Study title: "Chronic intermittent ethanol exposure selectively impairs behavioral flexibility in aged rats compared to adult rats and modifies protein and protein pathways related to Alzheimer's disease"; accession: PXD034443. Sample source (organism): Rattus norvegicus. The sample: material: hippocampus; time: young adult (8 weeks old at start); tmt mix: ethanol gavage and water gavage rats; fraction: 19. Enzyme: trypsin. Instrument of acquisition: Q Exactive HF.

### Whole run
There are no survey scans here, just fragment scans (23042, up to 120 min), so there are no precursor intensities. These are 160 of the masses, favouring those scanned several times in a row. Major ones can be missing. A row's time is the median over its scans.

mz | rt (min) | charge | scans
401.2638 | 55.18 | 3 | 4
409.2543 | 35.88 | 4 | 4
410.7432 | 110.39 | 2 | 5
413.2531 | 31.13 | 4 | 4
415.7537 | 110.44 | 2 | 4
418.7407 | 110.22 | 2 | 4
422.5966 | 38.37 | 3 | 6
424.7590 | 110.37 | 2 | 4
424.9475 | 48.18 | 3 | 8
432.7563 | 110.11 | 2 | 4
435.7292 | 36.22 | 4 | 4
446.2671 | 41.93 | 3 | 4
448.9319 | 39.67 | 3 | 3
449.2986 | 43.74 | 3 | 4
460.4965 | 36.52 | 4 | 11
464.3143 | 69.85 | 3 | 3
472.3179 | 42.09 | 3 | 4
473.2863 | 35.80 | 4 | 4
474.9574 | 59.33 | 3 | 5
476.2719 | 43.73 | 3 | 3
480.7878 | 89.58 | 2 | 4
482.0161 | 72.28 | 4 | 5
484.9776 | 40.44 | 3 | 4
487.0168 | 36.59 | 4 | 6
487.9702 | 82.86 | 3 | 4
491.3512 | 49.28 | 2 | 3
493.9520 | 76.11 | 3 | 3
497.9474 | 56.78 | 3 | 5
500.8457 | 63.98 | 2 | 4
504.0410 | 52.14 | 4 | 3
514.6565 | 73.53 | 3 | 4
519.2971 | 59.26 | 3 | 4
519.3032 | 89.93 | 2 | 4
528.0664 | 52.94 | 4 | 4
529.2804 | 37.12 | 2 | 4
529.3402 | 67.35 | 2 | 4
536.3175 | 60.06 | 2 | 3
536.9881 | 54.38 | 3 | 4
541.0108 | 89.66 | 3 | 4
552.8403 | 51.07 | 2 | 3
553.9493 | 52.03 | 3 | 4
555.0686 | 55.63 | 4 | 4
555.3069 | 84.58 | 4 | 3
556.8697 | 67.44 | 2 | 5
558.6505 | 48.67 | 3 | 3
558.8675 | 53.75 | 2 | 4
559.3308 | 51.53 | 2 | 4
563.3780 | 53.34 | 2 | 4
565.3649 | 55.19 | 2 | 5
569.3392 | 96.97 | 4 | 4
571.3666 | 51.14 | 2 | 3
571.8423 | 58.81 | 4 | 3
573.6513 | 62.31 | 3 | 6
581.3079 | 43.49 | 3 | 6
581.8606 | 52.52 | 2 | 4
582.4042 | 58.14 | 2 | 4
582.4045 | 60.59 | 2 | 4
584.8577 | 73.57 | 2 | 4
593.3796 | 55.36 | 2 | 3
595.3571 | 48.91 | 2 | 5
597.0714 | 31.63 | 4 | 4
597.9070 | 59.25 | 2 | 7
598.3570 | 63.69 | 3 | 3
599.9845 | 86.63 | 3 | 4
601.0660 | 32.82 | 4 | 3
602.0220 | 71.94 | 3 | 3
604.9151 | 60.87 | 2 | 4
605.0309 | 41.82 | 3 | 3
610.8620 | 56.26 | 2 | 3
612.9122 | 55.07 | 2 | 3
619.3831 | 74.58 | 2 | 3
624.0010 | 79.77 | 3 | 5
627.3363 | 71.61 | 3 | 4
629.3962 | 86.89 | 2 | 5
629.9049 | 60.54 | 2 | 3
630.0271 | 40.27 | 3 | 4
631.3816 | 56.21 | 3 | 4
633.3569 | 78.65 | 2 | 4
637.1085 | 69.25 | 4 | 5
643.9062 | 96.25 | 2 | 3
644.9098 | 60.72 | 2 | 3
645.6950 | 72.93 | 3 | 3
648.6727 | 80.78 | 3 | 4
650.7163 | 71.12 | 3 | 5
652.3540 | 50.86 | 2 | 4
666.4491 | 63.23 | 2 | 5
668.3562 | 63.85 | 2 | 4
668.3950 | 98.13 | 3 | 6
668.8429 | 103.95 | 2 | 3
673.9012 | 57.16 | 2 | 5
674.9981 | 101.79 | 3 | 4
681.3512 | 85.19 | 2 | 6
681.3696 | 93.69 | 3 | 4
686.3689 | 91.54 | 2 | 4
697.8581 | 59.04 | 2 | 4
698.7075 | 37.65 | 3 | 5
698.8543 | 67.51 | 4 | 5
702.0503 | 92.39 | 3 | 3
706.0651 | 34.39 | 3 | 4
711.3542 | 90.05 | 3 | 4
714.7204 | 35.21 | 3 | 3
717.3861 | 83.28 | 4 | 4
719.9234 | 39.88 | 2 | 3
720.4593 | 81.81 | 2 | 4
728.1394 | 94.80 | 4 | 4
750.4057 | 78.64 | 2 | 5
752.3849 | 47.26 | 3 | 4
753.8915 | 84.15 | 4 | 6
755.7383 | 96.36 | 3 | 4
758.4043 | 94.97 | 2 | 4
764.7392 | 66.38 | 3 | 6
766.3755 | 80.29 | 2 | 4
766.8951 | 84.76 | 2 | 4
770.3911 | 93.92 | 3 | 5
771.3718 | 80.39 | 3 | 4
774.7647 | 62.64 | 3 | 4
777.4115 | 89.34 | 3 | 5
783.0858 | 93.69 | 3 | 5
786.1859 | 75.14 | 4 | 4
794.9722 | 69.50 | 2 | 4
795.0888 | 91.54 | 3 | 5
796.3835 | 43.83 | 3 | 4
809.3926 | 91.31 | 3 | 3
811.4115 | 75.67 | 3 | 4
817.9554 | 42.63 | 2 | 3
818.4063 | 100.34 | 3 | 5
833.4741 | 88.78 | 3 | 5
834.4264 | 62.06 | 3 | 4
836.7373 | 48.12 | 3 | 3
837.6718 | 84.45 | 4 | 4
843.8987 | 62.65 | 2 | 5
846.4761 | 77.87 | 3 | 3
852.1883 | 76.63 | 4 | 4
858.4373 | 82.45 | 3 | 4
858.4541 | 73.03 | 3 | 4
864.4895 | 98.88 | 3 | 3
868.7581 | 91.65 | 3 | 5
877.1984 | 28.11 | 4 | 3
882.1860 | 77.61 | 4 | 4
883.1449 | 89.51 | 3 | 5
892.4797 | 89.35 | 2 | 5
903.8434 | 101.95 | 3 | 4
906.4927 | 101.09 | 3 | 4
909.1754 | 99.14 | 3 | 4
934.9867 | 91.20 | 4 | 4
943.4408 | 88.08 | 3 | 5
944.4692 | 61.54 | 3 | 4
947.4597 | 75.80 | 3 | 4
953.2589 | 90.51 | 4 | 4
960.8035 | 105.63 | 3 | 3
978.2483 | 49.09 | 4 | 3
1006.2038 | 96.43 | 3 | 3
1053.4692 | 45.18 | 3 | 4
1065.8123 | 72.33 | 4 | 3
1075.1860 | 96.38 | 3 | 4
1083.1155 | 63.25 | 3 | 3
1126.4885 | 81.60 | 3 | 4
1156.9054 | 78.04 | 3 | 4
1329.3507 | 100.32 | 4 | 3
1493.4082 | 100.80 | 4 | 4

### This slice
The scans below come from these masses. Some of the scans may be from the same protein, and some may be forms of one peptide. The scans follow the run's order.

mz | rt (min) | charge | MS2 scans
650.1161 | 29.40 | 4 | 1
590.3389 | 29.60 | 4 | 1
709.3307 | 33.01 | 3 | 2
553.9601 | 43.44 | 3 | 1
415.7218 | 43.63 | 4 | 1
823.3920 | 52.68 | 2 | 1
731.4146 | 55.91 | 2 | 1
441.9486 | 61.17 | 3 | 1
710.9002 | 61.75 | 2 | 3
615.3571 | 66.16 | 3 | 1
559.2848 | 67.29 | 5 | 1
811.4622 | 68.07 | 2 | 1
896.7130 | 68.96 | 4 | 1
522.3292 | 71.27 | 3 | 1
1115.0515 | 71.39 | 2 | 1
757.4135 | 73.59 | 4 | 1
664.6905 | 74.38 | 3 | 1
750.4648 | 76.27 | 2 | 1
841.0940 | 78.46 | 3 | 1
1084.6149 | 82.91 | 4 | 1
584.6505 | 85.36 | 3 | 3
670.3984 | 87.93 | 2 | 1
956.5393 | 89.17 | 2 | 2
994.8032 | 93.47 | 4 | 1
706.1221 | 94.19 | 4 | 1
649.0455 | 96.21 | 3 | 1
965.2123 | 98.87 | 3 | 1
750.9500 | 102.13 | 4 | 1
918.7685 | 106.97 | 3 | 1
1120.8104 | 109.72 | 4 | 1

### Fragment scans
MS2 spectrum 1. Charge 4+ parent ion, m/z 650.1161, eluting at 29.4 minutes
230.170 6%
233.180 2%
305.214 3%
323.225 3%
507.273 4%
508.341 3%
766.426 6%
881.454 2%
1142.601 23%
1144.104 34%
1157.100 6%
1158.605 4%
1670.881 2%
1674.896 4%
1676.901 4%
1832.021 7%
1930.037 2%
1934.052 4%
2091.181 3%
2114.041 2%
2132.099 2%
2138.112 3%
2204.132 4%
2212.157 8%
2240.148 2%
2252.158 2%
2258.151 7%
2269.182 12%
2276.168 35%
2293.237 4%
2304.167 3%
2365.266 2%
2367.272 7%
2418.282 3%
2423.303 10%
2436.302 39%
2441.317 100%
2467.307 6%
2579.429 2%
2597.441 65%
Potential peptides:
  (+304.21)-SDSEK(+304.21)K(+304.21)EDEEGK(+304.21) (90%)
From: Translocation protein SEC62 (Sec62, Q7TP42)
Marked peaks:
- y2, 508.34
- y4, 766.43
- y5, 881.45
- y10, 2091.18
- b2, 507.27
- b8, 1832.02
- p, 2597.44
- intact tag, 305.21

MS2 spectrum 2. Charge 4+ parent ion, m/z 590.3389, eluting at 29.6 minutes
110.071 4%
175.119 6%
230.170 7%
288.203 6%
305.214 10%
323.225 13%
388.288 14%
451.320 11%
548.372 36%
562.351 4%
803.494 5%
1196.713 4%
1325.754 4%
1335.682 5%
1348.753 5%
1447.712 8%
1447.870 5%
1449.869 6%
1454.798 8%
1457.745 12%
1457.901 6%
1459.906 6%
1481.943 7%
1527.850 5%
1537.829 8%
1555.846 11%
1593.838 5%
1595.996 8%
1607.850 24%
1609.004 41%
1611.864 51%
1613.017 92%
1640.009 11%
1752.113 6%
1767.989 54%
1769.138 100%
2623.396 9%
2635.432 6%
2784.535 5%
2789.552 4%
Potential peptides:
  EDSK(+304.21)K(+304.21)EETPGTPK(+304.21) (90%)
From: Translocation protein SEC62 (Sec62, Q7TP42)
Marked peaks:
- y1, 451.32
- y2, 548.37
- y5, 803.49
- b5, 1196.71
- b6, 1325.75
- b7, 1454.80
- b8, 1555.85
- b8-18, 1537.83
- a8, 1527.85
- intact tag, 305.21

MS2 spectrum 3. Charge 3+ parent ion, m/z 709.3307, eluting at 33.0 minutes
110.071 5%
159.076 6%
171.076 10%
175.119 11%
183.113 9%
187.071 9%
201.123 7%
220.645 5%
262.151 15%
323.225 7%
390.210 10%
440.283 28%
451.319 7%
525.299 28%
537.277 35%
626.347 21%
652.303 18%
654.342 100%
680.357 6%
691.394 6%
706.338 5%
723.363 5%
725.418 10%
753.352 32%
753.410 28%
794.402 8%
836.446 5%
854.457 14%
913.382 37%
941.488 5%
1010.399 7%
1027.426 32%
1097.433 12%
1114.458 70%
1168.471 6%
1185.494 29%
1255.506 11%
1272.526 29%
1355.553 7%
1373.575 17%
Potential peptides:
  (+304.21)-YGEVTSASNC(+57.02)TDFQSR (99%)
From: Serine--tRNA ligase, mitochondrial (Sars2, D3ZM09)
Marked peaks:
- y1, 175.12
- y2, 262.15
- y3, 390.21
- y4, 537.28
- y5, 652.30
- y6, 753.35
- y7, 913.38
- y8, 1027.43
- y9, 1114.46
- y10, 1185.49
- y11, 1272.53
- y12, 1373.58
- b2, 525.30
- b3, 654.34
- b4, 753.41
- b5, 854.46
- b6, 941.49
- y8-17, 1010.40
- y9-17, 1097.43
- y10-17, 1168.47
- y11-17, 1255.51
- y12-18, 1355.55
- b5-18, 836.45
- a1, 440.28
- a3, 626.35
- a4, 725.42
- internal-SA, 159.08
- internal-VT-18, 183.11
- internal-GE, 187.07
- internal-VT, 201.12

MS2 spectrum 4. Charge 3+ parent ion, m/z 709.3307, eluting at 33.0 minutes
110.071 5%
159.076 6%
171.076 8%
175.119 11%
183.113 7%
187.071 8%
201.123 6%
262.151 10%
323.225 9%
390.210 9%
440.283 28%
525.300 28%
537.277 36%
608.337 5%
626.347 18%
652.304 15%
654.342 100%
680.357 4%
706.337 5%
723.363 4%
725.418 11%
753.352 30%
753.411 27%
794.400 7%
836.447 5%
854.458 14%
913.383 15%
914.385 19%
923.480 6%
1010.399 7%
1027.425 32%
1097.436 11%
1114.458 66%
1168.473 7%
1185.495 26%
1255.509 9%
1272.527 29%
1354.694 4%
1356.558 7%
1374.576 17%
Same precursor as scan 3 and at about the same time. Recurring here: scan 3's y4, y5, y6, y7, y8, y9, y10 and y11.
Potential peptides:
  (+304.21)-YGEVTSASNC(+57.02)TDFQSR (99%)
From: Serine--tRNA ligase, mitochondrial (Sars2, D3ZM09)
Marked peaks:
- y1, 175.12
- y2, 262.15
- y3, 390.21
- y4, 537.28
- y5, 652.30
- y6, 753.35
- y7, 913.38
- y8, 1027.43
- y9, 1114.46
- y10, 1185.50
- y11, 1272.53
- b2, 525.30
- b3, 654.34
- b4, 753.41
- b5, 854.46
- y8-17, 1010.40
- y9-17, 1097.44
- y10-17, 1168.47
- y11-17, 1255.51
- y12-17, 1356.56
- b5-18, 836.45
- b6-18, 923.48
- a1, 440.28
- a3, 626.35
- a4, 725.42
- internal-SA, 159.08
- internal-VT-18, 183.11
- internal-GE, 187.07
- internal-VT, 201.12

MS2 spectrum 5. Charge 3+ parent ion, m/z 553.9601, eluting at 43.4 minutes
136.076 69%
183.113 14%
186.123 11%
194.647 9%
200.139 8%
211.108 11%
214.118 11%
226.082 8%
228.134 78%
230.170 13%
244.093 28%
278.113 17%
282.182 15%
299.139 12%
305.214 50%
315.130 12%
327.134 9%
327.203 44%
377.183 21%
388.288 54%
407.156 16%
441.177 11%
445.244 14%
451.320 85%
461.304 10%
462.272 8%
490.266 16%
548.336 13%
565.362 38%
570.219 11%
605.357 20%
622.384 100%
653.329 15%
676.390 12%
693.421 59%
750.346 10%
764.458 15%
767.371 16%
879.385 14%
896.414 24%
Potential peptides:
  INVYYNEAAGNK(+304.21) (99%)
From: Tubulin beta-2A chain (Tubb2a, P85108)
Marked peaks:
- y1, 451.32
- y2, 565.36
- y3, 622.38
- y4, 693.42
- y5, 764.46
- b2, 228.13
- b3, 327.20
- b4, 490.27
- b5, 653.33
- b6, 767.37
- b7, 896.41
- y2-17, 548.34
- y3-17, 605.36
- y4-17, 676.39
- b2-17, 211.11
- b6-17, 750.35
- b7-17, 879.39
- a2, 200.14
- a4, 462.27
- internal-NV-28, 186.12
- internal-NV, 214.12
- internal-NE-18, 226.08
- internal-NE, 244.09
- internal-YN, 278.11
- internal-YY-28, 299.14
- internal-NEA, 315.13
- internal-YY, 327.13
- internal-NVY, 377.18
- internal-YNE, 407.16
- internal-YYN, 441.18
- internal-YYNE, 570.22
- imm(Y), 136.08
- intact tag, 305.21

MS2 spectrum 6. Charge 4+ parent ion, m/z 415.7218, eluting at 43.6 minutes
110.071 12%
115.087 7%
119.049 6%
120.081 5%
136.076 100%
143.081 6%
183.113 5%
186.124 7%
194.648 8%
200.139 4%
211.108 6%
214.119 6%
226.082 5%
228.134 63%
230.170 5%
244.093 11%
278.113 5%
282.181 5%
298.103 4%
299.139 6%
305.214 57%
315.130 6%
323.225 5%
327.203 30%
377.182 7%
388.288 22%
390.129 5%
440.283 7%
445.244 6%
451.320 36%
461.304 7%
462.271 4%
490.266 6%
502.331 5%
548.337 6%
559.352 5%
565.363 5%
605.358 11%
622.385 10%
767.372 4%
The same neutral mass as scan 5, at another charge and at about the same time. The peaks in common include that scan's b2, b3, b4, b6, y1, y2 and y3.
Potential peptides:
  INVYYNEAAGNK(+304.21) (99%)
From: Tubulin beta-2A chain (Tubb2a, P85108)
Marked peaks:
- y1, 451.32
- y2, 565.36
- y3, 622.39
- b2, 228.13
- b3, 327.20
- b4, 490.27
- b6, 767.37
- y2-17, 548.34
- y3-17, 605.36
- b2-17, 211.11
- a2, 200.14
- a4, 462.27
- internal-AA-28, 115.09
- internal-AA, 143.08
- internal-NV-28, 186.12
- internal-NV, 214.12
- internal-NE-18, 226.08
- internal-NE, 244.09
- internal-YN, 278.11
- internal-NEA, 315.13
- internal-NVY, 377.18
- imm(Y), 136.08
- intact tag, 305.21

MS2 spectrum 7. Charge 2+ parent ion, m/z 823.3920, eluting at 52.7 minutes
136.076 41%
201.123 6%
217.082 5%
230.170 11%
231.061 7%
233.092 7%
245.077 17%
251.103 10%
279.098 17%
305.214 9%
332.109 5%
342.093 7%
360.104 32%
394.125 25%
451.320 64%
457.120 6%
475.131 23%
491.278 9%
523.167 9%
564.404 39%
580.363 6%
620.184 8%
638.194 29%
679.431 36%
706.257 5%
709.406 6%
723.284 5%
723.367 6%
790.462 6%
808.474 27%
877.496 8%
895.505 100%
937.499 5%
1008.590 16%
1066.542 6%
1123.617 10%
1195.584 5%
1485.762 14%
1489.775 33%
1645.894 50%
Potential peptides:
  YDDEDISEDIK(+304.21) (99%)
From: V-type proton ATPase subunit H (Atp6v1h, A0A8I5ZWI2)
Marked peaks:
- y1, 451.32
- y2, 564.40
- y3, 679.43
- y4, 808.47
- y5, 895.51
- y6, 1008.59
- y7, 1123.62
- b2, 279.10
- b3, 394.13
- b4, 523.17
- b5, 638.19
- y4-18, 790.46
- y5-18, 877.50
- b5-18, 620.18
- a2, 251.10
- internal-IS, 201.12
- internal-SE, 217.08
- internal-DD, 231.06
- internal-DE, 245.08
- internal-SED, 332.11
- internal-DDE-18, 342.09
- internal-DDE, 360.10
- internal-DDED, 475.13
- imm(Y), 136.08
- intact tag, 305.21

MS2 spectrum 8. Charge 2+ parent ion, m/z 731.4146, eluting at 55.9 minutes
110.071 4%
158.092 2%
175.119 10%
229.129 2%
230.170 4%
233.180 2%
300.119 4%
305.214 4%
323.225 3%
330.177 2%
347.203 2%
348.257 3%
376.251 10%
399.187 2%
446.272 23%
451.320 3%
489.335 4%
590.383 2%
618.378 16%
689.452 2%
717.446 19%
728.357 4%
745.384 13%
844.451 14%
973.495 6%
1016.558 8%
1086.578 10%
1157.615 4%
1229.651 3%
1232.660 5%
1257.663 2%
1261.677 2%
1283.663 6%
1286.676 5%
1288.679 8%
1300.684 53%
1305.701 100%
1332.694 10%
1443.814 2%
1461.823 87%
Potential peptides:
  (+304.21)-ALEVPSDVTAR (99%)
From: Growth factor receptor-bound protein 14 (Grb14, O88900)
Marked peaks:
- y1, 175.12
- y3, 347.20
- y4, 446.27
- y7, 745.38
- y8, 844.45
- y9, 973.50
- y10, 1086.58
- b1, 376.25
- b2, 489.34
- b3, 618.38
- b4, 717.45
- b7, 1016.56
- y1-17, 158.09
- y2-17, 229.13
- y3-17, 330.18
- y7-17, 728.36
- a1, 348.26
- a3, 590.38
- a4, 689.45
- p, 1461.82
- internal-PSD, 300.12
- internal-VPSD, 399.19
- intact tag, 305.21

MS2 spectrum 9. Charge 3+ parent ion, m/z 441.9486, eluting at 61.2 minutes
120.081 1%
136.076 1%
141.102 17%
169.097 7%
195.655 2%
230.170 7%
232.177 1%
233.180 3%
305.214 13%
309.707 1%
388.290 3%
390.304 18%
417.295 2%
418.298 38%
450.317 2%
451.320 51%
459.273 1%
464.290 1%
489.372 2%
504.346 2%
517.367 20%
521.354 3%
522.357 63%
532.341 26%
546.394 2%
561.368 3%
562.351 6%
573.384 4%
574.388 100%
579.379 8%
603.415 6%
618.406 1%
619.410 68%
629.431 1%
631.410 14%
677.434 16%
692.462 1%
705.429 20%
Potential peptides:
  (+304.21)-LVGMPAK(+304.21) (99%)
From: Stress-70 protein, mitochondrial (Hspa9, P48721)
Marked peaks:
- y1, 451.32
- y2, 522.36
- y3, 619.41
- b1, 418.30
- b2, 517.37
- b3, 574.39
- b4, 705.43
- y2-18, 504.35
- a1, 390.30
- a2, 489.37
- a3, 546.39
- a4, 677.43
- internal-PA-28, 141.10
- internal-PA, 169.10
- intact tag, 305.21

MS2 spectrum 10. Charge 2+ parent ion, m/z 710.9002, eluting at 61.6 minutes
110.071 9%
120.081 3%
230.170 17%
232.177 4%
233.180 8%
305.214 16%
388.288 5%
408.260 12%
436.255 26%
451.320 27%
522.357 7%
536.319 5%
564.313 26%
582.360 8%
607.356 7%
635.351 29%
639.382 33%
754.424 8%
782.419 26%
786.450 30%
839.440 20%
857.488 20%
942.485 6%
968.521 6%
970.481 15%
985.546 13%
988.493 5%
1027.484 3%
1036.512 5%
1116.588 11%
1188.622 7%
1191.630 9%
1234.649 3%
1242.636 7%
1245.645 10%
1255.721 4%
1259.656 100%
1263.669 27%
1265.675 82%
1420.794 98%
Potential peptides:
  (+304.21)-MQAFGMK(+304.21) (99%)
From: D-3-phosphoglycerate dehydrogenase (Phgdh, O08651)
Marked peaks:
- y1, 451.32
- y2, 582.36
- y3, 639.38
- y4, 786.45
- y5, 857.49
- y6, 985.55
- b1, 436.26
- b2, 564.31
- b3, 635.35
- b4, 782.42
- b5, 839.44
- b6, 970.48
- y6-17, 968.52
- a1, 408.26
- a2, 536.32
- a3, 607.36
- a4, 754.42
- a6, 942.49
- p, 1420.79
- imm(F), 120.08
- intact tag, 305.21

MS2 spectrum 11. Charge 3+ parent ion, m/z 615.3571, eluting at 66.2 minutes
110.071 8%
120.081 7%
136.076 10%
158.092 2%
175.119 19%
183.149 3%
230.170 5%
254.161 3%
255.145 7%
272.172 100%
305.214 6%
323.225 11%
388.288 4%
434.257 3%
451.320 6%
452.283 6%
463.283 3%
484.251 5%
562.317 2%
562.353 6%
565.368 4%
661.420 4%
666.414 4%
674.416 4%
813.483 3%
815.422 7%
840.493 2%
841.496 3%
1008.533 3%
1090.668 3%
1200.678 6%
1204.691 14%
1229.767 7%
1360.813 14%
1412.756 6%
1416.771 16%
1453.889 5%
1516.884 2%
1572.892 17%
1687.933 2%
Potential peptides:
  (+304.21)-FLTFK(+304.21)DPDPR (99%)
From: Large ribosomal subunit protein mL39 (Mrpl39, A6JL56)
Marked peaks:
- y1, 175.12
- y2, 272.17
- y4, 484.25
- b1, 452.28
- b2, 565.37
- b3, 666.41
- b4, 813.48
- b6, 1360.81
- b8, 1572.89
- y1-17, 158.09
- y2-18, 254.16
- y2-17, 255.15
- imm(F), 120.08
- intact tag, 305.21

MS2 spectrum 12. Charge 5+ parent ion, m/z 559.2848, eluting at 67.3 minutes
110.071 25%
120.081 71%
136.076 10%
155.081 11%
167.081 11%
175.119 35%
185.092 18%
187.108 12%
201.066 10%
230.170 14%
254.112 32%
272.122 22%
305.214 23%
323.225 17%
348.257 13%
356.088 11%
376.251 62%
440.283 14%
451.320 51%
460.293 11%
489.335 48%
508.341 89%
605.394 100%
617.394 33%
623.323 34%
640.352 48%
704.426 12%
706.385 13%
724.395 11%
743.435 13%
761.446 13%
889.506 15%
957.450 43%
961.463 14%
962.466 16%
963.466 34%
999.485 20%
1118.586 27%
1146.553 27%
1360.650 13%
Potential peptides:
  (+304.21)-ALQSGQC(+57.02)AGAALDVFTEEPPRDR (99%)
From: D-3-phosphoglycerate dehydrogenase (Phgdh, O08651)
Marked peaks:
- y1, 175.12
- y5, 640.35
- y8, 999.49
- y9, 1146.55
- y11, 1360.65
- b1, 376.25
- b2, 489.34
- b3, 617.39
- b4, 704.43
- b5, 761.45
- b6, 889.51
- b5-18, 743.44
- a1, 348.26
- imm(F), 120.08
- intact tag, 305.21

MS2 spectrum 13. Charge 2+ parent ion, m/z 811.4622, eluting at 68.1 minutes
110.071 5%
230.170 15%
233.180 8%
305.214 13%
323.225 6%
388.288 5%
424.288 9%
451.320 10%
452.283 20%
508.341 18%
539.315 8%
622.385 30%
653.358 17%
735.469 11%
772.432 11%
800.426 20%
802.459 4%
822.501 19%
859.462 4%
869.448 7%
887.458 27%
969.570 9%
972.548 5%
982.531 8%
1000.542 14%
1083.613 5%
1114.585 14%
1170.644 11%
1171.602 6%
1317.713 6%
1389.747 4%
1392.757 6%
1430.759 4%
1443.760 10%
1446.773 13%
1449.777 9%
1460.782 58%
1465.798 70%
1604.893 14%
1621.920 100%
Potential peptides:
  (+304.21)-FSNFSINGK(+304.21) (99%)
From: Neurobeachin (Nbea, A0A8I6AP41)
Marked peaks:
- y1, 451.32
- y2, 508.34
- y3, 622.39
- y4, 735.47
- y5, 822.50
- y6, 969.57
- y7, 1083.61
- y8, 1170.64
- b1, 452.28
- b2, 539.32
- b3, 653.36
- b4, 800.43
- b5, 887.46
- b6, 1000.54
- b7, 1114.59
- b8, 1171.60
- b5-18, 869.45
- b6-18, 982.53
- a1, 424.29
- a4, 772.43
- a5, 859.46
- a6, 972.55
- p-18^2+, 802.46
- p, 1621.92
- intact tag, 305.21

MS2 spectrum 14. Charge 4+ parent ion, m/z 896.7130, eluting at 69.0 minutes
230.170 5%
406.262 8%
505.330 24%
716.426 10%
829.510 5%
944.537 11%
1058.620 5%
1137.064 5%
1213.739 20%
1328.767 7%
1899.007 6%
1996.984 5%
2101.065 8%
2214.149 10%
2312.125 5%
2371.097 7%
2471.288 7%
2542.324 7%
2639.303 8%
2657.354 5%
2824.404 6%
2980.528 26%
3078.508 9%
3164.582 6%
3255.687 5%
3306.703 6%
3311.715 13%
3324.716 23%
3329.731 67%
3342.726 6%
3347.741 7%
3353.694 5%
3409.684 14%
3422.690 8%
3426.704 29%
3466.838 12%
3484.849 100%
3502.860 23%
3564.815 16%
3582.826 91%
Potential peptides:
  (+304.21)-TVPNIDAGSIISDTERS(+79.97)DDGK(+304.21)ESGK(+304.21) (60%)
  (+304.21)-TVPNIDAGSIISDT(+79.97)ERSDDGK(+304.21)ESGK(+304.21) (15%)
  (+304.21)-TVPNIDAGSIIS(+79.97)DTERSDDGK(+304.21)ESGK(+304.21) (5%)
  something else (20%)
The site of the modification is ambiguous.
From: Neurobeachin (Nbea, A0A8I6AP41)
Marked peaks, taking the likeliest candidate:
- y6, 1213.74
- y7, 1328.77
- y12, 1996.98
- y15, 2312.13
- b1, 406.26
- b2, 505.33
- b4, 716.43
- b5, 829.51
- b6, 944.54
- b19, 2371.10
- y12-98, 1899.01
- y14-98, 2101.07
- y15-98, 2214.15
- y18-98, 2471.29
- y19-98, 2542.32
- y20-98, 2657.35
- b19-98^2+, 1137.06

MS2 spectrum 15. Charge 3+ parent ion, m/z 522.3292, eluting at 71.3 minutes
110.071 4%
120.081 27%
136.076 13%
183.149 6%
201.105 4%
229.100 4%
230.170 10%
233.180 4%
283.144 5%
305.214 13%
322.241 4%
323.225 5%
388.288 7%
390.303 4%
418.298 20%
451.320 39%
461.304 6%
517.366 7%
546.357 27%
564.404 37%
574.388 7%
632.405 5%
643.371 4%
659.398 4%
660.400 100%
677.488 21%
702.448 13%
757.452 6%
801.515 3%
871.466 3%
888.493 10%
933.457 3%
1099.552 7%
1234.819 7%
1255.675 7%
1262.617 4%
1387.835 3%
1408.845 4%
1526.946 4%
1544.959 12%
Potential peptides:
  (+304.21)-IQNPMILK(+304.21) (99%)
From: Neurobeachin (Nbea, A0A8I6AP41)
Marked peaks:
- y1, 451.32
- y2, 564.40
- y3, 677.49
- b1, 418.30
- b2, 546.36
- b3, 660.40
- b4, 757.45
- b5, 888.49
- b3-17, 643.37
- b5-17, 871.47
- a1, 390.30
- a3, 632.41
- internal-PM-28, 201.11
- internal-PM, 229.10
- intact tag, 305.21

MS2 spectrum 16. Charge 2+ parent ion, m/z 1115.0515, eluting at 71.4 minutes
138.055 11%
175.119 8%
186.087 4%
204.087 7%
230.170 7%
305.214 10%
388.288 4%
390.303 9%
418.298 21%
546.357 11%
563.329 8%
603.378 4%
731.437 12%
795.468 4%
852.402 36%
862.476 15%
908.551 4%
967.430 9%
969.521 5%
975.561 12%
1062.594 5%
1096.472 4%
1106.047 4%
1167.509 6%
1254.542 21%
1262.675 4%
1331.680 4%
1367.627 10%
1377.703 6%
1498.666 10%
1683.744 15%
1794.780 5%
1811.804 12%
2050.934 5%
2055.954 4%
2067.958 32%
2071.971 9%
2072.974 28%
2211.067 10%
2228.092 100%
Potential peptides:
  (+304.21)-LQGQMISAEDC(+57.02)EFIQR (99%)
From: V-type proton ATPase subunit H (Atp6v1h, A0A8I5ZWI2)
Marked peaks:
- y1, 175.12
- y4, 563.33
- y6, 852.40
- y7, 967.43
- y8, 1096.47
- y9, 1167.51
- y10, 1254.54
- y11, 1367.63
- y12, 1498.67
- y14, 1683.74
- y15, 1811.80
- b1, 418.30
- b2, 546.36
- b3, 603.38
- b4, 731.44
- b5, 862.48
- b6, 975.56
- b7, 1062.59
- b9, 1262.68
- b10, 1377.70
- y15-17, 1794.78
- a1, 390.30
- p-18^2+, 1106.05
- internal-QG, 186.09
- intact tag, 305.21

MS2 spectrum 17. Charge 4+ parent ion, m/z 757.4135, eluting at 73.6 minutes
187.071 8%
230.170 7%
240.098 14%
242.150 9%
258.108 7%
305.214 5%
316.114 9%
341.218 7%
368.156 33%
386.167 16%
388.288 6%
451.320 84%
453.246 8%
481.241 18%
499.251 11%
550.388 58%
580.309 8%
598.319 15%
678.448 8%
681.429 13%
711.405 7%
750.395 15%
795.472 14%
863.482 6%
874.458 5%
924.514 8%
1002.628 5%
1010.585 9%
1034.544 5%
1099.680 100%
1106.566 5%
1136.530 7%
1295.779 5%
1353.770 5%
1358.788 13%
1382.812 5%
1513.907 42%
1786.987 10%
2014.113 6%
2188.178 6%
Potential peptides:
  EQQIVIQSSGGLSK(+304.21)DDIENMVK(+304.21) (99%)
From: Stress-70 protein, mitochondrial (Hspa9, P48721)
Marked peaks:
- y1, 451.32
- y2, 550.39
- y3, 681.43
- y3^2+, 341.22
- y4, 795.47
- y5, 924.51
- y10, 1786.99
- y13, 2014.11
- y15, 2188.18
- b2, 258.11
- b3, 386.17
- b4, 499.25
- b5, 598.32
- b6, 711.41
- b2-18, 240.10
- b3-18, 368.16
- b4-18, 481.24
- b5-18, 580.31
- internal-QI, 242.15
- internal-SK(+304.21)DD, 750.40
- intact tag, 305.21

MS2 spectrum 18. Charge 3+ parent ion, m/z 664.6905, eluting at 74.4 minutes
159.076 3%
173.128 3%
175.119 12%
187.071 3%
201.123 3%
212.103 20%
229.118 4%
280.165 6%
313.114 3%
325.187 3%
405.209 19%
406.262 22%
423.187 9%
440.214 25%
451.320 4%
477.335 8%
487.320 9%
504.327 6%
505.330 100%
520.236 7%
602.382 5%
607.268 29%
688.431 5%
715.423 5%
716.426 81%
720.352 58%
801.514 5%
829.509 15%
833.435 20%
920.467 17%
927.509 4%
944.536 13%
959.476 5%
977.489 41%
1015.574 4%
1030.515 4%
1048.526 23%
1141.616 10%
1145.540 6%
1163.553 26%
Potential peptides:
  (+304.21)-TVPNIDAGSIISDTER (99%)
From: Neurobeachin (Nbea, A0A8I6AP41)
Marked peaks:
- y1, 175.12
- y3, 405.21
- y4, 520.24
- y5, 607.27
- y6, 720.35
- y7, 833.44
- y8, 920.47
- y9, 977.49
- y10, 1048.53
- y11, 1163.55
- b1, 406.26
- b2, 505.33
- b3, 602.38
- b4, 716.43
- b5, 829.51
- b6, 944.54
- b7, 1015.57
- y9-18, 959.48
- y10-18, 1030.52
- y11-18, 1145.54
- b2-18, 487.32
- b6-17, 927.51
- b9-18, 1141.62
- a2, 477.34
- a4, 688.43
- a5, 801.51
- internal-DA-28, 159.08
- internal-SI-28, 173.13
- internal-DA, 187.07
- internal-SI, 201.12
- internal-PN, 212.10
- internal-ID, 229.12
- internal-PNI, 325.19
- internal-PNID, 440.21

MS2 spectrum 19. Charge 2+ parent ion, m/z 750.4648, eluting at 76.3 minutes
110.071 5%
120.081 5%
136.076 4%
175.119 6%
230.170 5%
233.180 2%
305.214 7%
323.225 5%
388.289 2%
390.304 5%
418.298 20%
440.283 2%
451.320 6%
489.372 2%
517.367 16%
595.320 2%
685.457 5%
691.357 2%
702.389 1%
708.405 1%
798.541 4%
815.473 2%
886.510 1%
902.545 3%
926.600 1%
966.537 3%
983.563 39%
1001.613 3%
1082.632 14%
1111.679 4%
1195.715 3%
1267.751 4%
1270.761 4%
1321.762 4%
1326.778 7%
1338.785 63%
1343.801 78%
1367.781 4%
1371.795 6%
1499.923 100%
Potential peptides:
  (+304.21)-LVPALQNAITR (99%)
From: Aldehyde dehydrogenase family 3 member B1 (Aldh3b1, Q5XI42)
Marked peaks:
- y1, 175.12
- y6, 702.39
- y7, 815.47
- y8, 886.51
- y9, 983.56
- y10, 1082.63
- b1, 418.30
- b2, 517.37
- b4, 685.46
- b5, 798.54
- b6, 926.60
- b8, 1111.68
- y9-17, 966.54
- a1, 390.30
- a2, 489.37
- p, 1499.92
- internal-PALQNA, 595.32
- intact tag, 305.21

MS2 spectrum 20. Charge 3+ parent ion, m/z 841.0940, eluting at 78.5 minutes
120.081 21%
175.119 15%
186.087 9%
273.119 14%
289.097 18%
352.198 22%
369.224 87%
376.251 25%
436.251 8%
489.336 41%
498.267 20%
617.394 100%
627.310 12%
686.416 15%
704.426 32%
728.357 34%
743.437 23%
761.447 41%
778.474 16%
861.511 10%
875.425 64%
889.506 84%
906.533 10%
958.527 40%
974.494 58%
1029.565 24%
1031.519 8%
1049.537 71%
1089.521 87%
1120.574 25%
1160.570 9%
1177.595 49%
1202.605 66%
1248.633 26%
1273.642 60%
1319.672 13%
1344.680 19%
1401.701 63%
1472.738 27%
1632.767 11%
Relative to scan 12, the neutral mass is about 271.13 Da lighter. Recurring here: that scan's b1, b2, b3, b4, b5, b6 and y1. Shifted by that mass: scan 12's y5 to 369.22 (y3 here), y8 to 728.36 (y6 here), y9 to 875.43 (y7 here), y11 to 1089.52 (y9 here).
Potential peptides:
  (+304.21)-ALQSGQC(+57.02)AGAALDVFTEEPPR (99%)
From: D-3-phosphoglycerate dehydrogenase (Phgdh, O08651)
Marked peaks:
- y1, 175.12
- y3, 369.22
- y4, 498.27
- y5, 627.31
- y6, 728.36
- y7, 875.43
- y8, 974.49
- y9, 1089.52
- y10, 1202.61
- y11, 1273.64
- y12, 1344.68
- y13, 1401.70
- y14, 1472.74
- y15, 1632.77
- b1, 376.25
- b2, 489.34
- b3, 617.39
- b4, 704.43
- b5, 761.45
- b6, 889.51
- b7, 1049.54
- b8, 1120.57
- b9, 1177.60
- b10, 1248.63
- b11, 1319.67
- y3-17, 352.20
- b4-18, 686.42
- b5-18, 743.44
- b7-18, 1031.52
- b9-17, 1160.57
- a6, 861.51
- internal-GQ, 186.09
- internal-QSG, 273.12
- internal-QC(+57.02), 289.10
- imm(F), 120.08

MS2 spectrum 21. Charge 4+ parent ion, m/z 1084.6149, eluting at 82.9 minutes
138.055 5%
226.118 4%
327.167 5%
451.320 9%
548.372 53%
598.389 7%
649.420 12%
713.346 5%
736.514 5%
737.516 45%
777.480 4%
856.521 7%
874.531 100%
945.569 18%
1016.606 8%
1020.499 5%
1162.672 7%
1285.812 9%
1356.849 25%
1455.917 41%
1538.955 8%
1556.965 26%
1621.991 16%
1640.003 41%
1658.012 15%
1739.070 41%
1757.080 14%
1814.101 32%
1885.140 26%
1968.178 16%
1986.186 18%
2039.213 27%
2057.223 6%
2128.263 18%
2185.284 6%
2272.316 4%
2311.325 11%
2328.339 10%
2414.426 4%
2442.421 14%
Potential peptides:
  (+304.21)-K(+304.21)PPPGSLAVTTVGATAAGSGLPTGSTSSIFAAPGATPK(+304.21) (99%)
From: Neurobeachin (Nbea, A0A8I6AP41)
Marked peaks:
- y1, 451.32
- y2, 548.37
- y3, 649.42
- y5, 777.48
- y6, 874.53
- y7, 945.57
- y8, 1016.61
- b1, 737.52
- b7, 1285.81
- b8, 1356.85
- b9, 1455.92
- b10, 1556.97
- b11, 1658.01
- b12, 1757.08
- b13, 1814.10
- b14, 1885.14
- b15, 1986.19
- b16, 2057.22
- b17, 2128.26
- b18, 2185.28
- b19, 2272.32
- b21, 2442.42
- y6-18, 856.52
- b10-18, 1538.96
- b11-18, 1640.00
- b12-18, 1739.07
- b15-18, 1968.18
- b16-18, 2039.21
- b20-18, 2311.33
- a21, 2414.43
- internal-APG, 226.12
- internal-PGAT, 327.17

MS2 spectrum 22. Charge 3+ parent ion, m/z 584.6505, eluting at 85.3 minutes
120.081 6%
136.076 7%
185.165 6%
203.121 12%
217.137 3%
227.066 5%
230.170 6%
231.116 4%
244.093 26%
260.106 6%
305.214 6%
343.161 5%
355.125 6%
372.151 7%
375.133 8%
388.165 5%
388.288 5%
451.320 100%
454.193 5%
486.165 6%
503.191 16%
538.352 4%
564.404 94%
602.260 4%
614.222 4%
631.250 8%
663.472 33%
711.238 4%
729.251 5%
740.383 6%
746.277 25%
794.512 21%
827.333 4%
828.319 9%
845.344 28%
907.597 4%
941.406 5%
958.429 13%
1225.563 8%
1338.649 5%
Potential peptides:
  DQMQQDVIMVLK(+304.21) (95%)
From: Neurobeachin (Nbea, A0A8I6AP41)
Marked peaks:
- y1, 451.32
- y2, 564.40
- y3, 663.47
- y4, 794.51
- y5, 907.60
- b2, 244.09
- b3, 375.13
- b4, 503.19
- b5, 631.25
- b6, 746.28
- b7, 845.34
- b8, 958.43
- b2-17, 227.07
- b4-17, 486.17
- b5-17, 614.22
- b6-17, 729.25
- b7-18, 827.33
- b7-17, 828.32
- b8-17, 941.41
- internal-MV-28, 203.12
- internal-MV, 231.12
- internal-QM, 260.11
- internal-QDV, 343.16
- internal-QQD, 372.15
- internal-QMQ, 388.17
- intact tag, 305.21

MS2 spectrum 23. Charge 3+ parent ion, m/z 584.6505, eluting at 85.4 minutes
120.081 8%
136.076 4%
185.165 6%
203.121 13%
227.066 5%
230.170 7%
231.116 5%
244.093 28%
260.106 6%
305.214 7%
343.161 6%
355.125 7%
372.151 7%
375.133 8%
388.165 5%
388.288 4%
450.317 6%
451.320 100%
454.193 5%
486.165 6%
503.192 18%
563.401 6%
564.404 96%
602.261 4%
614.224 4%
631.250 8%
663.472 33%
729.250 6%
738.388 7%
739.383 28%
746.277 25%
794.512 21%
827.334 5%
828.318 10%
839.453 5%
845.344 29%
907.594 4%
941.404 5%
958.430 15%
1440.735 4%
The same precursor as scan 22 and at about the same time. Recurring here: that scan's b6, b7, b8, y1, y2, y3, y4 and y5.
Potential peptides:
  DQMQQDVIMVLK(+304.21) (95%)
  QDMQQDVIMVLK(+304.21) (5%)
Two adjacent residues could be the other way round.
From: Neurobeachin (Nbea, A0A8I6AP41)
Marked peaks, taking the likeliest candidate:
- y1, 451.32
- y2, 564.40
- y3, 663.47
- y4, 794.51
- y5, 907.59
- b2, 244.09
- b3, 375.13
- b4, 503.19
- b5, 631.25
- b6, 746.28
- b7, 845.34
- b8, 958.43
- b2-17, 227.07
- b4-17, 486.17
- b5-17, 614.22
- b6-17, 729.25
- b7-18, 827.33
- b7-17, 828.32
- b8-17, 941.40
- internal-MV-28, 203.12
- internal-MV, 231.12
- internal-QM, 260.11
- internal-QDV, 343.16
- internal-QQD, 372.15
- internal-QMQ, 388.17
- intact tag, 305.21

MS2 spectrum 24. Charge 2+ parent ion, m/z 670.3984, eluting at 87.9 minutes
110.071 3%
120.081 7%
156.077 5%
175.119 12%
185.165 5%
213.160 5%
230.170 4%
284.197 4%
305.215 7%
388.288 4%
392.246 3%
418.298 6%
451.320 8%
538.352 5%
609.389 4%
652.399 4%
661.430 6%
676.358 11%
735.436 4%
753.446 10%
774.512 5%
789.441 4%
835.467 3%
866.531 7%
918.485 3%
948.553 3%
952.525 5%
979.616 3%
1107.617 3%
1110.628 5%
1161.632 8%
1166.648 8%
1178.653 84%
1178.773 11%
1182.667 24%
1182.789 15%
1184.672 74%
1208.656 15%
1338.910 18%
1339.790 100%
Potential peptides:
  (+304.21)-SLFTLLGER (90%)
From: Neurobeachin (Nbea, A0A8I6AP41)
Marked peaks:
- y1, 175.12
- y7, 835.47
- y8, 948.55
- b1, 392.25
- b3, 652.40
- b4, 753.45
- b5, 866.53
- b6, 979.62
- b4-18, 735.44
- p, 1339.79
- imm(F), 120.08
- intact tag, 305.22

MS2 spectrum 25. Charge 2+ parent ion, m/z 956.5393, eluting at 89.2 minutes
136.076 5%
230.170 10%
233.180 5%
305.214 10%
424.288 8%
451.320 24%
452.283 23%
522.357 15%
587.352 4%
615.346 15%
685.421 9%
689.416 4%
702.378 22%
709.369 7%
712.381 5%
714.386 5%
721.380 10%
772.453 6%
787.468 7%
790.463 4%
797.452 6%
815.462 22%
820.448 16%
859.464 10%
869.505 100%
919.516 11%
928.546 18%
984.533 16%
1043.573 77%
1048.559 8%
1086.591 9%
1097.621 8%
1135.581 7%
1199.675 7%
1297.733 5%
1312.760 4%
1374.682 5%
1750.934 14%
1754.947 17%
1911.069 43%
Potential peptides:
  (+304.21)-FYSLLDPSYAK(+304.21) (99%)
From: Dolichyl-diphosphooligosaccharide--protein glycosyltransferase subunit STT3A (Stt3a, A0A8I6AND0)
Marked peaks:
- y1, 451.32
- y2, 522.36
- y3, 685.42
- y4, 772.45
- y5, 869.51
- y6, 984.53
- y7, 1097.62
- y9, 1297.73
- b1, 452.28
- b2, 615.35
- b3, 702.38
- b4, 815.46
- b5, 928.55
- b6, 1043.57
- b4-18, 797.45
- a1, 424.29
- a2, 587.35
- a4, 787.47
- imm(Y), 136.08
- intact tag, 305.21
Probable co-eluting peptide: (+304.21)-SNSQVVEEQSYLLNIAEVQAVSR (3+, m/z 956.51): b4 721.38, b5 820.45, y8 859.46, b6 919.52, b7 1048.56, y10 1086.59, y11 1199.68, y12 1312.76

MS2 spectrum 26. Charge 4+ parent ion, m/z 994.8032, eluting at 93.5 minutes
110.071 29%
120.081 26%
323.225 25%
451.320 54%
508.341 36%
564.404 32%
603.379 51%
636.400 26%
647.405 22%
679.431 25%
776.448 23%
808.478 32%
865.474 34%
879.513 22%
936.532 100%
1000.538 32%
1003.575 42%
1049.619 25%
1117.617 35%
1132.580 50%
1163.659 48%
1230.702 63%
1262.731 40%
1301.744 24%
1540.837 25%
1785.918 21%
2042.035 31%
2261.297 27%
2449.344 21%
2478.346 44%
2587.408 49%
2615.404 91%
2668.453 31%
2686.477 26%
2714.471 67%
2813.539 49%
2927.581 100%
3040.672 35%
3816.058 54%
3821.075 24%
Potential peptides:
  (+304.21)-TLPQGAGHLAFSQRGLLVAGM(+15.99)GDVVNIWAGQGK(+304.21) as its M+3 isotope (20%)
  (+304.21)-FSPLSRWEHGSIQAGTVQEELRVLHLHLK(+304.21) (10%)
  (+304.21)-TLPQGAGHLAFSQRGLLVAGMGDVVNIW(+15.99)AGQGK(+304.21) as its M+3 isotope (10%)
  something else (60%)
From: WD repeat domain 46 (Wdr46, A0A8J8XQ12), if the peptide is right
Marked peaks, taking the likeliest candidate:
- y1, 451.32
- y2, 508.34
- y3, 636.40
- b20-18, 2261.30
- imm(H), 110.07
- imm(F), 120.08

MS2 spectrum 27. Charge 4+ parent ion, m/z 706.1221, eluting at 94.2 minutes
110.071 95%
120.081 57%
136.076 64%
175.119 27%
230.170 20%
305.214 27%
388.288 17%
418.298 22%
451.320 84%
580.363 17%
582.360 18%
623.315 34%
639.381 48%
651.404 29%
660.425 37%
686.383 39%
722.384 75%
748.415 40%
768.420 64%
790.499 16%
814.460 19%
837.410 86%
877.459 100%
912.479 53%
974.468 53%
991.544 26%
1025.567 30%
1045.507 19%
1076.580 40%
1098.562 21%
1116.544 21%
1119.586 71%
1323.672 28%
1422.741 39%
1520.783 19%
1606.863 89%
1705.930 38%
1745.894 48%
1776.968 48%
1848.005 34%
Potential peptides:
  (+304.21)-LLEVSDDPQVLAVAAHDVGEYVR and a sodium ion in place of a proton (+21.982 Da), position not fixed by the fragments (90%)
From: V-type proton ATPase subunit H (Atp6v1h, A0A8I5ZWI2)
Marked peaks:
- y1, 175.12
- y5, 623.32
- y6, 722.38
- y7, 837.41
- y8, 974.47
- y9, 1045.51
- y10, 1116.54
- b1, 418.30
- b3, 660.43
- b7, 1098.56
- b9, 1323.67
- b10, 1422.74
- b12, 1606.86
- b13, 1705.93
- b14, 1776.97
- b15, 1848.01
- b19-18^2+, 1119.59
- imm(H), 110.07
- imm(Y), 136.08
- intact tag, 305.21

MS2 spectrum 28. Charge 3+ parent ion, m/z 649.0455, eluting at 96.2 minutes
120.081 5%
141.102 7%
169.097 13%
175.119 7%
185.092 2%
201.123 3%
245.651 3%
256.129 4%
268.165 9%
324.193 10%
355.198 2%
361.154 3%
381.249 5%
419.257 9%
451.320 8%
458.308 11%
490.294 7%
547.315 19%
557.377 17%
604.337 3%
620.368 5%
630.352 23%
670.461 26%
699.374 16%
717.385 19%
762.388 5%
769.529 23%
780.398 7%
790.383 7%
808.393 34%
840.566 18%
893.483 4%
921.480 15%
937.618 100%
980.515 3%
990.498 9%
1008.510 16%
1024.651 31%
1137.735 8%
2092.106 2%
Potential peptides:
  (+304.21)-NAGTC(+57.02)LSPAVIVGLLR (99%)
From: D-3-phosphoglycerate dehydrogenase (Phgdh, O08651)
Marked peaks:
- y1, 175.12
- y4, 458.31
- y5, 557.38
- y6, 670.46
- y7, 769.53
- y8, 840.57
- y9, 937.62
- y10, 1024.65
- y11, 1137.74
- b1, 419.26
- b2, 490.29
- b3, 547.32
- b5, 808.39
- b6, 921.48
- b7, 1008.51
- b4-18, 630.35
- b5-18, 790.38
- b7-18, 990.50
- a5, 780.40
- a6, 893.48
- a7, 980.52
- internal-PA-28, 141.10
- internal-PA, 169.10
- internal-SP, 185.09
- internal-LS, 201.12
- internal-SPA, 256.13
- internal-PAV, 268.17
- internal-SPAV, 355.20
- internal-C(+57.02)LS, 361.15
- internal-PAVI, 381.25

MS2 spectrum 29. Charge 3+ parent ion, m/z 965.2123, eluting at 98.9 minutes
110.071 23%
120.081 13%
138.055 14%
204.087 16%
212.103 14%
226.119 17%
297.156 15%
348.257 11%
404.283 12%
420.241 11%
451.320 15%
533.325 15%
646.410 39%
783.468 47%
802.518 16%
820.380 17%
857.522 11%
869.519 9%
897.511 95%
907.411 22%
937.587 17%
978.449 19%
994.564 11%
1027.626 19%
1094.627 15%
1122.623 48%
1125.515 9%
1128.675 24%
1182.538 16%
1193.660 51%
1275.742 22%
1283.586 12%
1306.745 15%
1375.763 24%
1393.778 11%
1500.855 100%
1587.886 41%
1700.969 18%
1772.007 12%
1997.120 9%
Potential peptides:
  (+304.21)-DIIHNPQALSPQFTGILQLLQSR (99%)
From: Integrator complex subunit 3 (Ints3, D3ZUT9)
Marked peaks:
- y7, 857.52
- y9, 1027.63
- y10, 1128.68
- y11, 1275.74
- y13, 1500.86
- y14, 1587.89
- y15, 1700.97
- y16, 1772.01
- y18, 1997.12
- b1, 420.24
- b2, 533.33
- b3, 646.41
- b4, 783.47
- b5, 897.51
- b6, 994.56
- b7, 1122.62
- b8, 1193.66
- b9, 1306.75
- b10, 1393.78
- b10-18, 1375.76
- a5, 869.52
- a7, 1094.63
- internal-NP, 212.10
- internal-PQ, 226.12
- internal-PQA, 297.16
- imm(H), 110.07
- imm(F), 120.08

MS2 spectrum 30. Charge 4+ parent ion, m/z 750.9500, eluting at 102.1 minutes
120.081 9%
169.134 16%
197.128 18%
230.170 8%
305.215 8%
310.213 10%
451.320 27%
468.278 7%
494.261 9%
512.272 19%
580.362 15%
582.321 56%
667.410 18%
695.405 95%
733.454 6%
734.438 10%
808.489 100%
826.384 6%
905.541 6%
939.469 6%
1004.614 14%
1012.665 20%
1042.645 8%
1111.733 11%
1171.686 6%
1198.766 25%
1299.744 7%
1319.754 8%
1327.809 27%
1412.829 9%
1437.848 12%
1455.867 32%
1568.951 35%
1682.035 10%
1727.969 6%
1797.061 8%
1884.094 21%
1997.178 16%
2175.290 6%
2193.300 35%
Potential peptides:
  (+304.21)-YNIIPVLSDILQESVK(+304.21)EK(+304.21) (99%)
From: V-type proton ATPase subunit H (Atp6v1h, A0A8I5ZWI2)
Marked peaks:
- y1, 451.32
- y2, 580.36
- y3, 1012.67
- y4, 1111.73
- y5, 1198.77
- y6, 1327.81
- y7, 1455.87
- y8, 1568.95
- y9, 1682.04
- y10, 1797.06
- y11, 1884.09
- y12, 1997.18
- y14, 2193.30
- b1, 468.28
- b2, 582.32
- b3, 695.41
- b4, 808.49
- b5, 905.54
- b6, 1004.61
- b9, 1319.75
- y7-18, 1437.85
- y14-18, 2175.29
- a3, 667.41
- internal-PV-28, 169.13
- internal-PV, 197.13
- internal-IPV, 310.21
- internal-PVLSD, 512.27
- intact tag, 305.22

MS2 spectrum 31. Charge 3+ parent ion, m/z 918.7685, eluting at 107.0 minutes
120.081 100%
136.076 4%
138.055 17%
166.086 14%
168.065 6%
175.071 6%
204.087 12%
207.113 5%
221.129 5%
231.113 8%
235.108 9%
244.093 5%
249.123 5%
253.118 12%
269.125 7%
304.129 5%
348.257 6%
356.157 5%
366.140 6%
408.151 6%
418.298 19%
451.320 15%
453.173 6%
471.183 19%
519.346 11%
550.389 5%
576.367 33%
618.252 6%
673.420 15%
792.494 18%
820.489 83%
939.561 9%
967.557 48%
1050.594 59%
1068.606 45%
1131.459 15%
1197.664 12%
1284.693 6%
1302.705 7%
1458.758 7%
Potential peptides:
  (+304.21)-LTGPFFTFSSSFPGNSDFSSSSF (99%)
From: DnaJ heat shock protein family (Hsp40) member B2 (Dnajb2, A0A8I6A3U5)
Marked peaks:
- y1, 166.09
- y2, 253.12
- y11, 1131.46
- b1, 418.30
- b2, 519.35
- b3, 576.37
- b4, 673.42
- b5, 820.49
- b6, 967.56
- b7, 1068.61
- b9, 1302.71
- y2-18, 235.11
- b7-18, 1050.59
- b8-18, 1197.66
- b9-18, 1284.69
- b11-18, 1458.76
- a5, 792.49
- a6, 939.56
- internal-SS, 175.07
- internal-FT-28, 221.13
- internal-FT-18, 231.11
- internal-FT, 249.12
- internal-PGN, 269.13
- internal-PGNS, 356.16
- internal-PGNSD, 471.18
- internal-PGNSDF, 618.25
- imm(F), 120.08

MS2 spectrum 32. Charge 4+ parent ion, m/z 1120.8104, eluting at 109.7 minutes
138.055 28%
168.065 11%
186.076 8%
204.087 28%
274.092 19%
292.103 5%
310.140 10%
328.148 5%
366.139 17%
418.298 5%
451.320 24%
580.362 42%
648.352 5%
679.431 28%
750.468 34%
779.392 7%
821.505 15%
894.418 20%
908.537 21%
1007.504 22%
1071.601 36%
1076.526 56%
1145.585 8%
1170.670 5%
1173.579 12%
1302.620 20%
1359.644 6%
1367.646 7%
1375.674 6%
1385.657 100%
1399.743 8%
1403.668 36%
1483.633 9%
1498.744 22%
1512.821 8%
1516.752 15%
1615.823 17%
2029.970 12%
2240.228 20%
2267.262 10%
Potential peptides:
  (+304.21)-LDDMDLS(+79.97)PETLVGGENGALVEVESLLDNVYSAAVEK(+304.21) (98%)
From: Neurobeachin (Nbea, A0A8I6AP41)
Marked peaks:
- y1, 451.32
- y2, 580.36
- y3, 679.43
- y4, 750.47
- y5, 821.51
- y6, 908.54
- y7, 1071.60
- y8, 1170.67
- y10, 1399.74
- y11, 1512.82
- b1, 418.30
- b3, 648.35
- b4, 779.39
- b5, 894.42
- b6, 1007.50
- b7-98, 1076.53
- b8-98, 1173.58
- b9-98, 1302.62
- b10-98, 1403.67
- b10-18, 1483.63
- b11-98, 1516.75
- b12-98, 1615.82
- b17-98, 2029.97
- internal-PET-18, 310.14
- internal-PET, 328.15

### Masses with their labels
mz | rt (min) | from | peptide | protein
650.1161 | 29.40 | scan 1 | (+304.21)-SDSEK(+304.21)K(+304.21)EDEEGK(+304.21) | Sec62
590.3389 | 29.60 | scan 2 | EDSK(+304.21)K(+304.21)EETPGTPK(+304.21) | Sec62
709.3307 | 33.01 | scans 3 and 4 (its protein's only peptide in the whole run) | (+304.21)-YGEVTSASNC(+57.02)TDFQSR | Sars2 (rests on one peptide)
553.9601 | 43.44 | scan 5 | INVYYNEAAGNK(+304.21) | Tubb2a
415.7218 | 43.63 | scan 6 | INVYYNEAAGNK(+304.21) | Tubb2a
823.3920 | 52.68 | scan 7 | YDDEDISEDIK(+304.21) | Atp6v1h
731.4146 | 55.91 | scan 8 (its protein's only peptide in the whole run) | (+304.21)-ALEVPSDVTAR | Grb14 (rests on one peptide)
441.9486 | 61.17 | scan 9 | (+304.21)-LVGMPAK(+304.21) | Hspa9
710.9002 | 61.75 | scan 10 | (+304.21)-MQAFGMK(+304.21) | Phgdh
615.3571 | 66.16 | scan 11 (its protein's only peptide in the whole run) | (+304.21)-FLTFK(+304.21)DPDPR | Mrpl39 (rests on one peptide)
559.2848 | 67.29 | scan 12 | (+304.21)-ALQSGQC(+57.02)AGAALDVFTEEPPRDR | Phgdh
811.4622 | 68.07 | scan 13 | (+304.21)-FSNFSINGK(+304.21) | Nbea
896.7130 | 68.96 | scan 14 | (+304.21)-TVPNIDAGSIISDTERS(+79.97)DDGK(+304.21)ESGK(+304.21) (site uncertain) | Nbea
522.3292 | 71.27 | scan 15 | (+304.21)-IQNPMILK(+304.21) | Nbea
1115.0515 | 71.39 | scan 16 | (+304.21)-LQGQMISAEDC(+57.02)EFIQR | Atp6v1h
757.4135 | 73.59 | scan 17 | EQQIVIQSSGGLSK(+304.21)DDIENMVK(+304.21) | Hspa9
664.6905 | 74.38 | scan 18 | (+304.21)-TVPNIDAGSIISDTER | Nbea
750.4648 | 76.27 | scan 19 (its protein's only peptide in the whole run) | (+304.21)-LVPALQNAITR | Aldh3b1 (rests on one peptide)
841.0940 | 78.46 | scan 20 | (+304.21)-ALQSGQC(+57.02)AGAALDVFTEEPPR | Phgdh
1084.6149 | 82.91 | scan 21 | (+304.21)-K(+304.21)PPPGSLAVTTVGATAAGSGLPTGSTSSIFAAPGATPK(+304.21) | Nbea
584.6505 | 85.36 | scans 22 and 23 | DQMQQDVIMVLK(+304.21) | Nbea
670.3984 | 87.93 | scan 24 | (+304.21)-SLFTLLGER | Nbea
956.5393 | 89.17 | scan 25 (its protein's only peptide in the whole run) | (+304.21)-FYSLLDPSYAK(+304.21) | Stt3a (rests on one peptide)
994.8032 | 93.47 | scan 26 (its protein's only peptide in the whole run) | (+304.21)-TLPQGAGHLAFSQRGLLVAGM(+15.99)GDVVNIWAGQGK(+304.21) as its M+3 isotope (only a guess) | Wdr46, if the peptide is right (rests on one peptide)
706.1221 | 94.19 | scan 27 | (+304.21)-LLEVSDDPQVLAVAAHDVGEYVR with a sodium ion in place of a proton (+21.982 Da); the site is not settled | Atp6v1h
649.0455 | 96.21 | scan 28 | (+304.21)-NAGTC(+57.02)LSPAVIVGLLR | Phgdh
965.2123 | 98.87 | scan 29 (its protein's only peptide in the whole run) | (+304.21)-DIIHNPQALSPQFTGILQLLQSR | Ints3 (rests on one peptide)
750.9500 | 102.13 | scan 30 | (+304.21)-YNIIPVLSDILQESVK(+304.21)EK(+304.21) | Atp6v1h
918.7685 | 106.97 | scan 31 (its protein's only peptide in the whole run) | (+304.21)-LTGPFFTFSSSFPGNSDFSSSSF | Dnajb2 (rests on one peptide)
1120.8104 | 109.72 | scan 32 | (+304.21)-LDDMDLS(+79.97)PETLVGGENGALVEVESLLDNVYSAAVEK(+304.21) | Nbea

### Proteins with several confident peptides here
- Scans 1 and 2: 2 peptides of Translocation protein SEC62 (Sec62, Q7TP42). These scans cover residues 355-367 and 520-531 of its 605 residues.
- Scans 7, 16, 27 and 30: 4 peptides of V-type proton ATPase subunit H (Atp6v1h, A0A8I5ZWI2). These scans cover residues 37-52, 263-280, 326-336 and 397-419 of its 491 residues.
- Scans 9 and 17: 2 peptides of Stress-70 protein, mitochondrial (Hspa9, P48721). These scans cover residues 100-106 and 542-563 of its 679 residues.
- Scans 10, 12, 20 and 28: 4 peptides of D-3-phosphoglycerate dehydrogenase (Phgdh, O08651). These scans cover residues 164-170, 248-270 and 365-380 of its 533 residues.
- Scans 13, 14, 15, 18, 21, 22, 23, 24 and 32: 8 peptides of Neurobeachin (Nbea, A0A8I6AP41). These scans cover residues 781-789, 831-838, 1063-1098, 1243-1267, 1786-1823, 2591-2602 and 2856-2864 of its 2956 residues.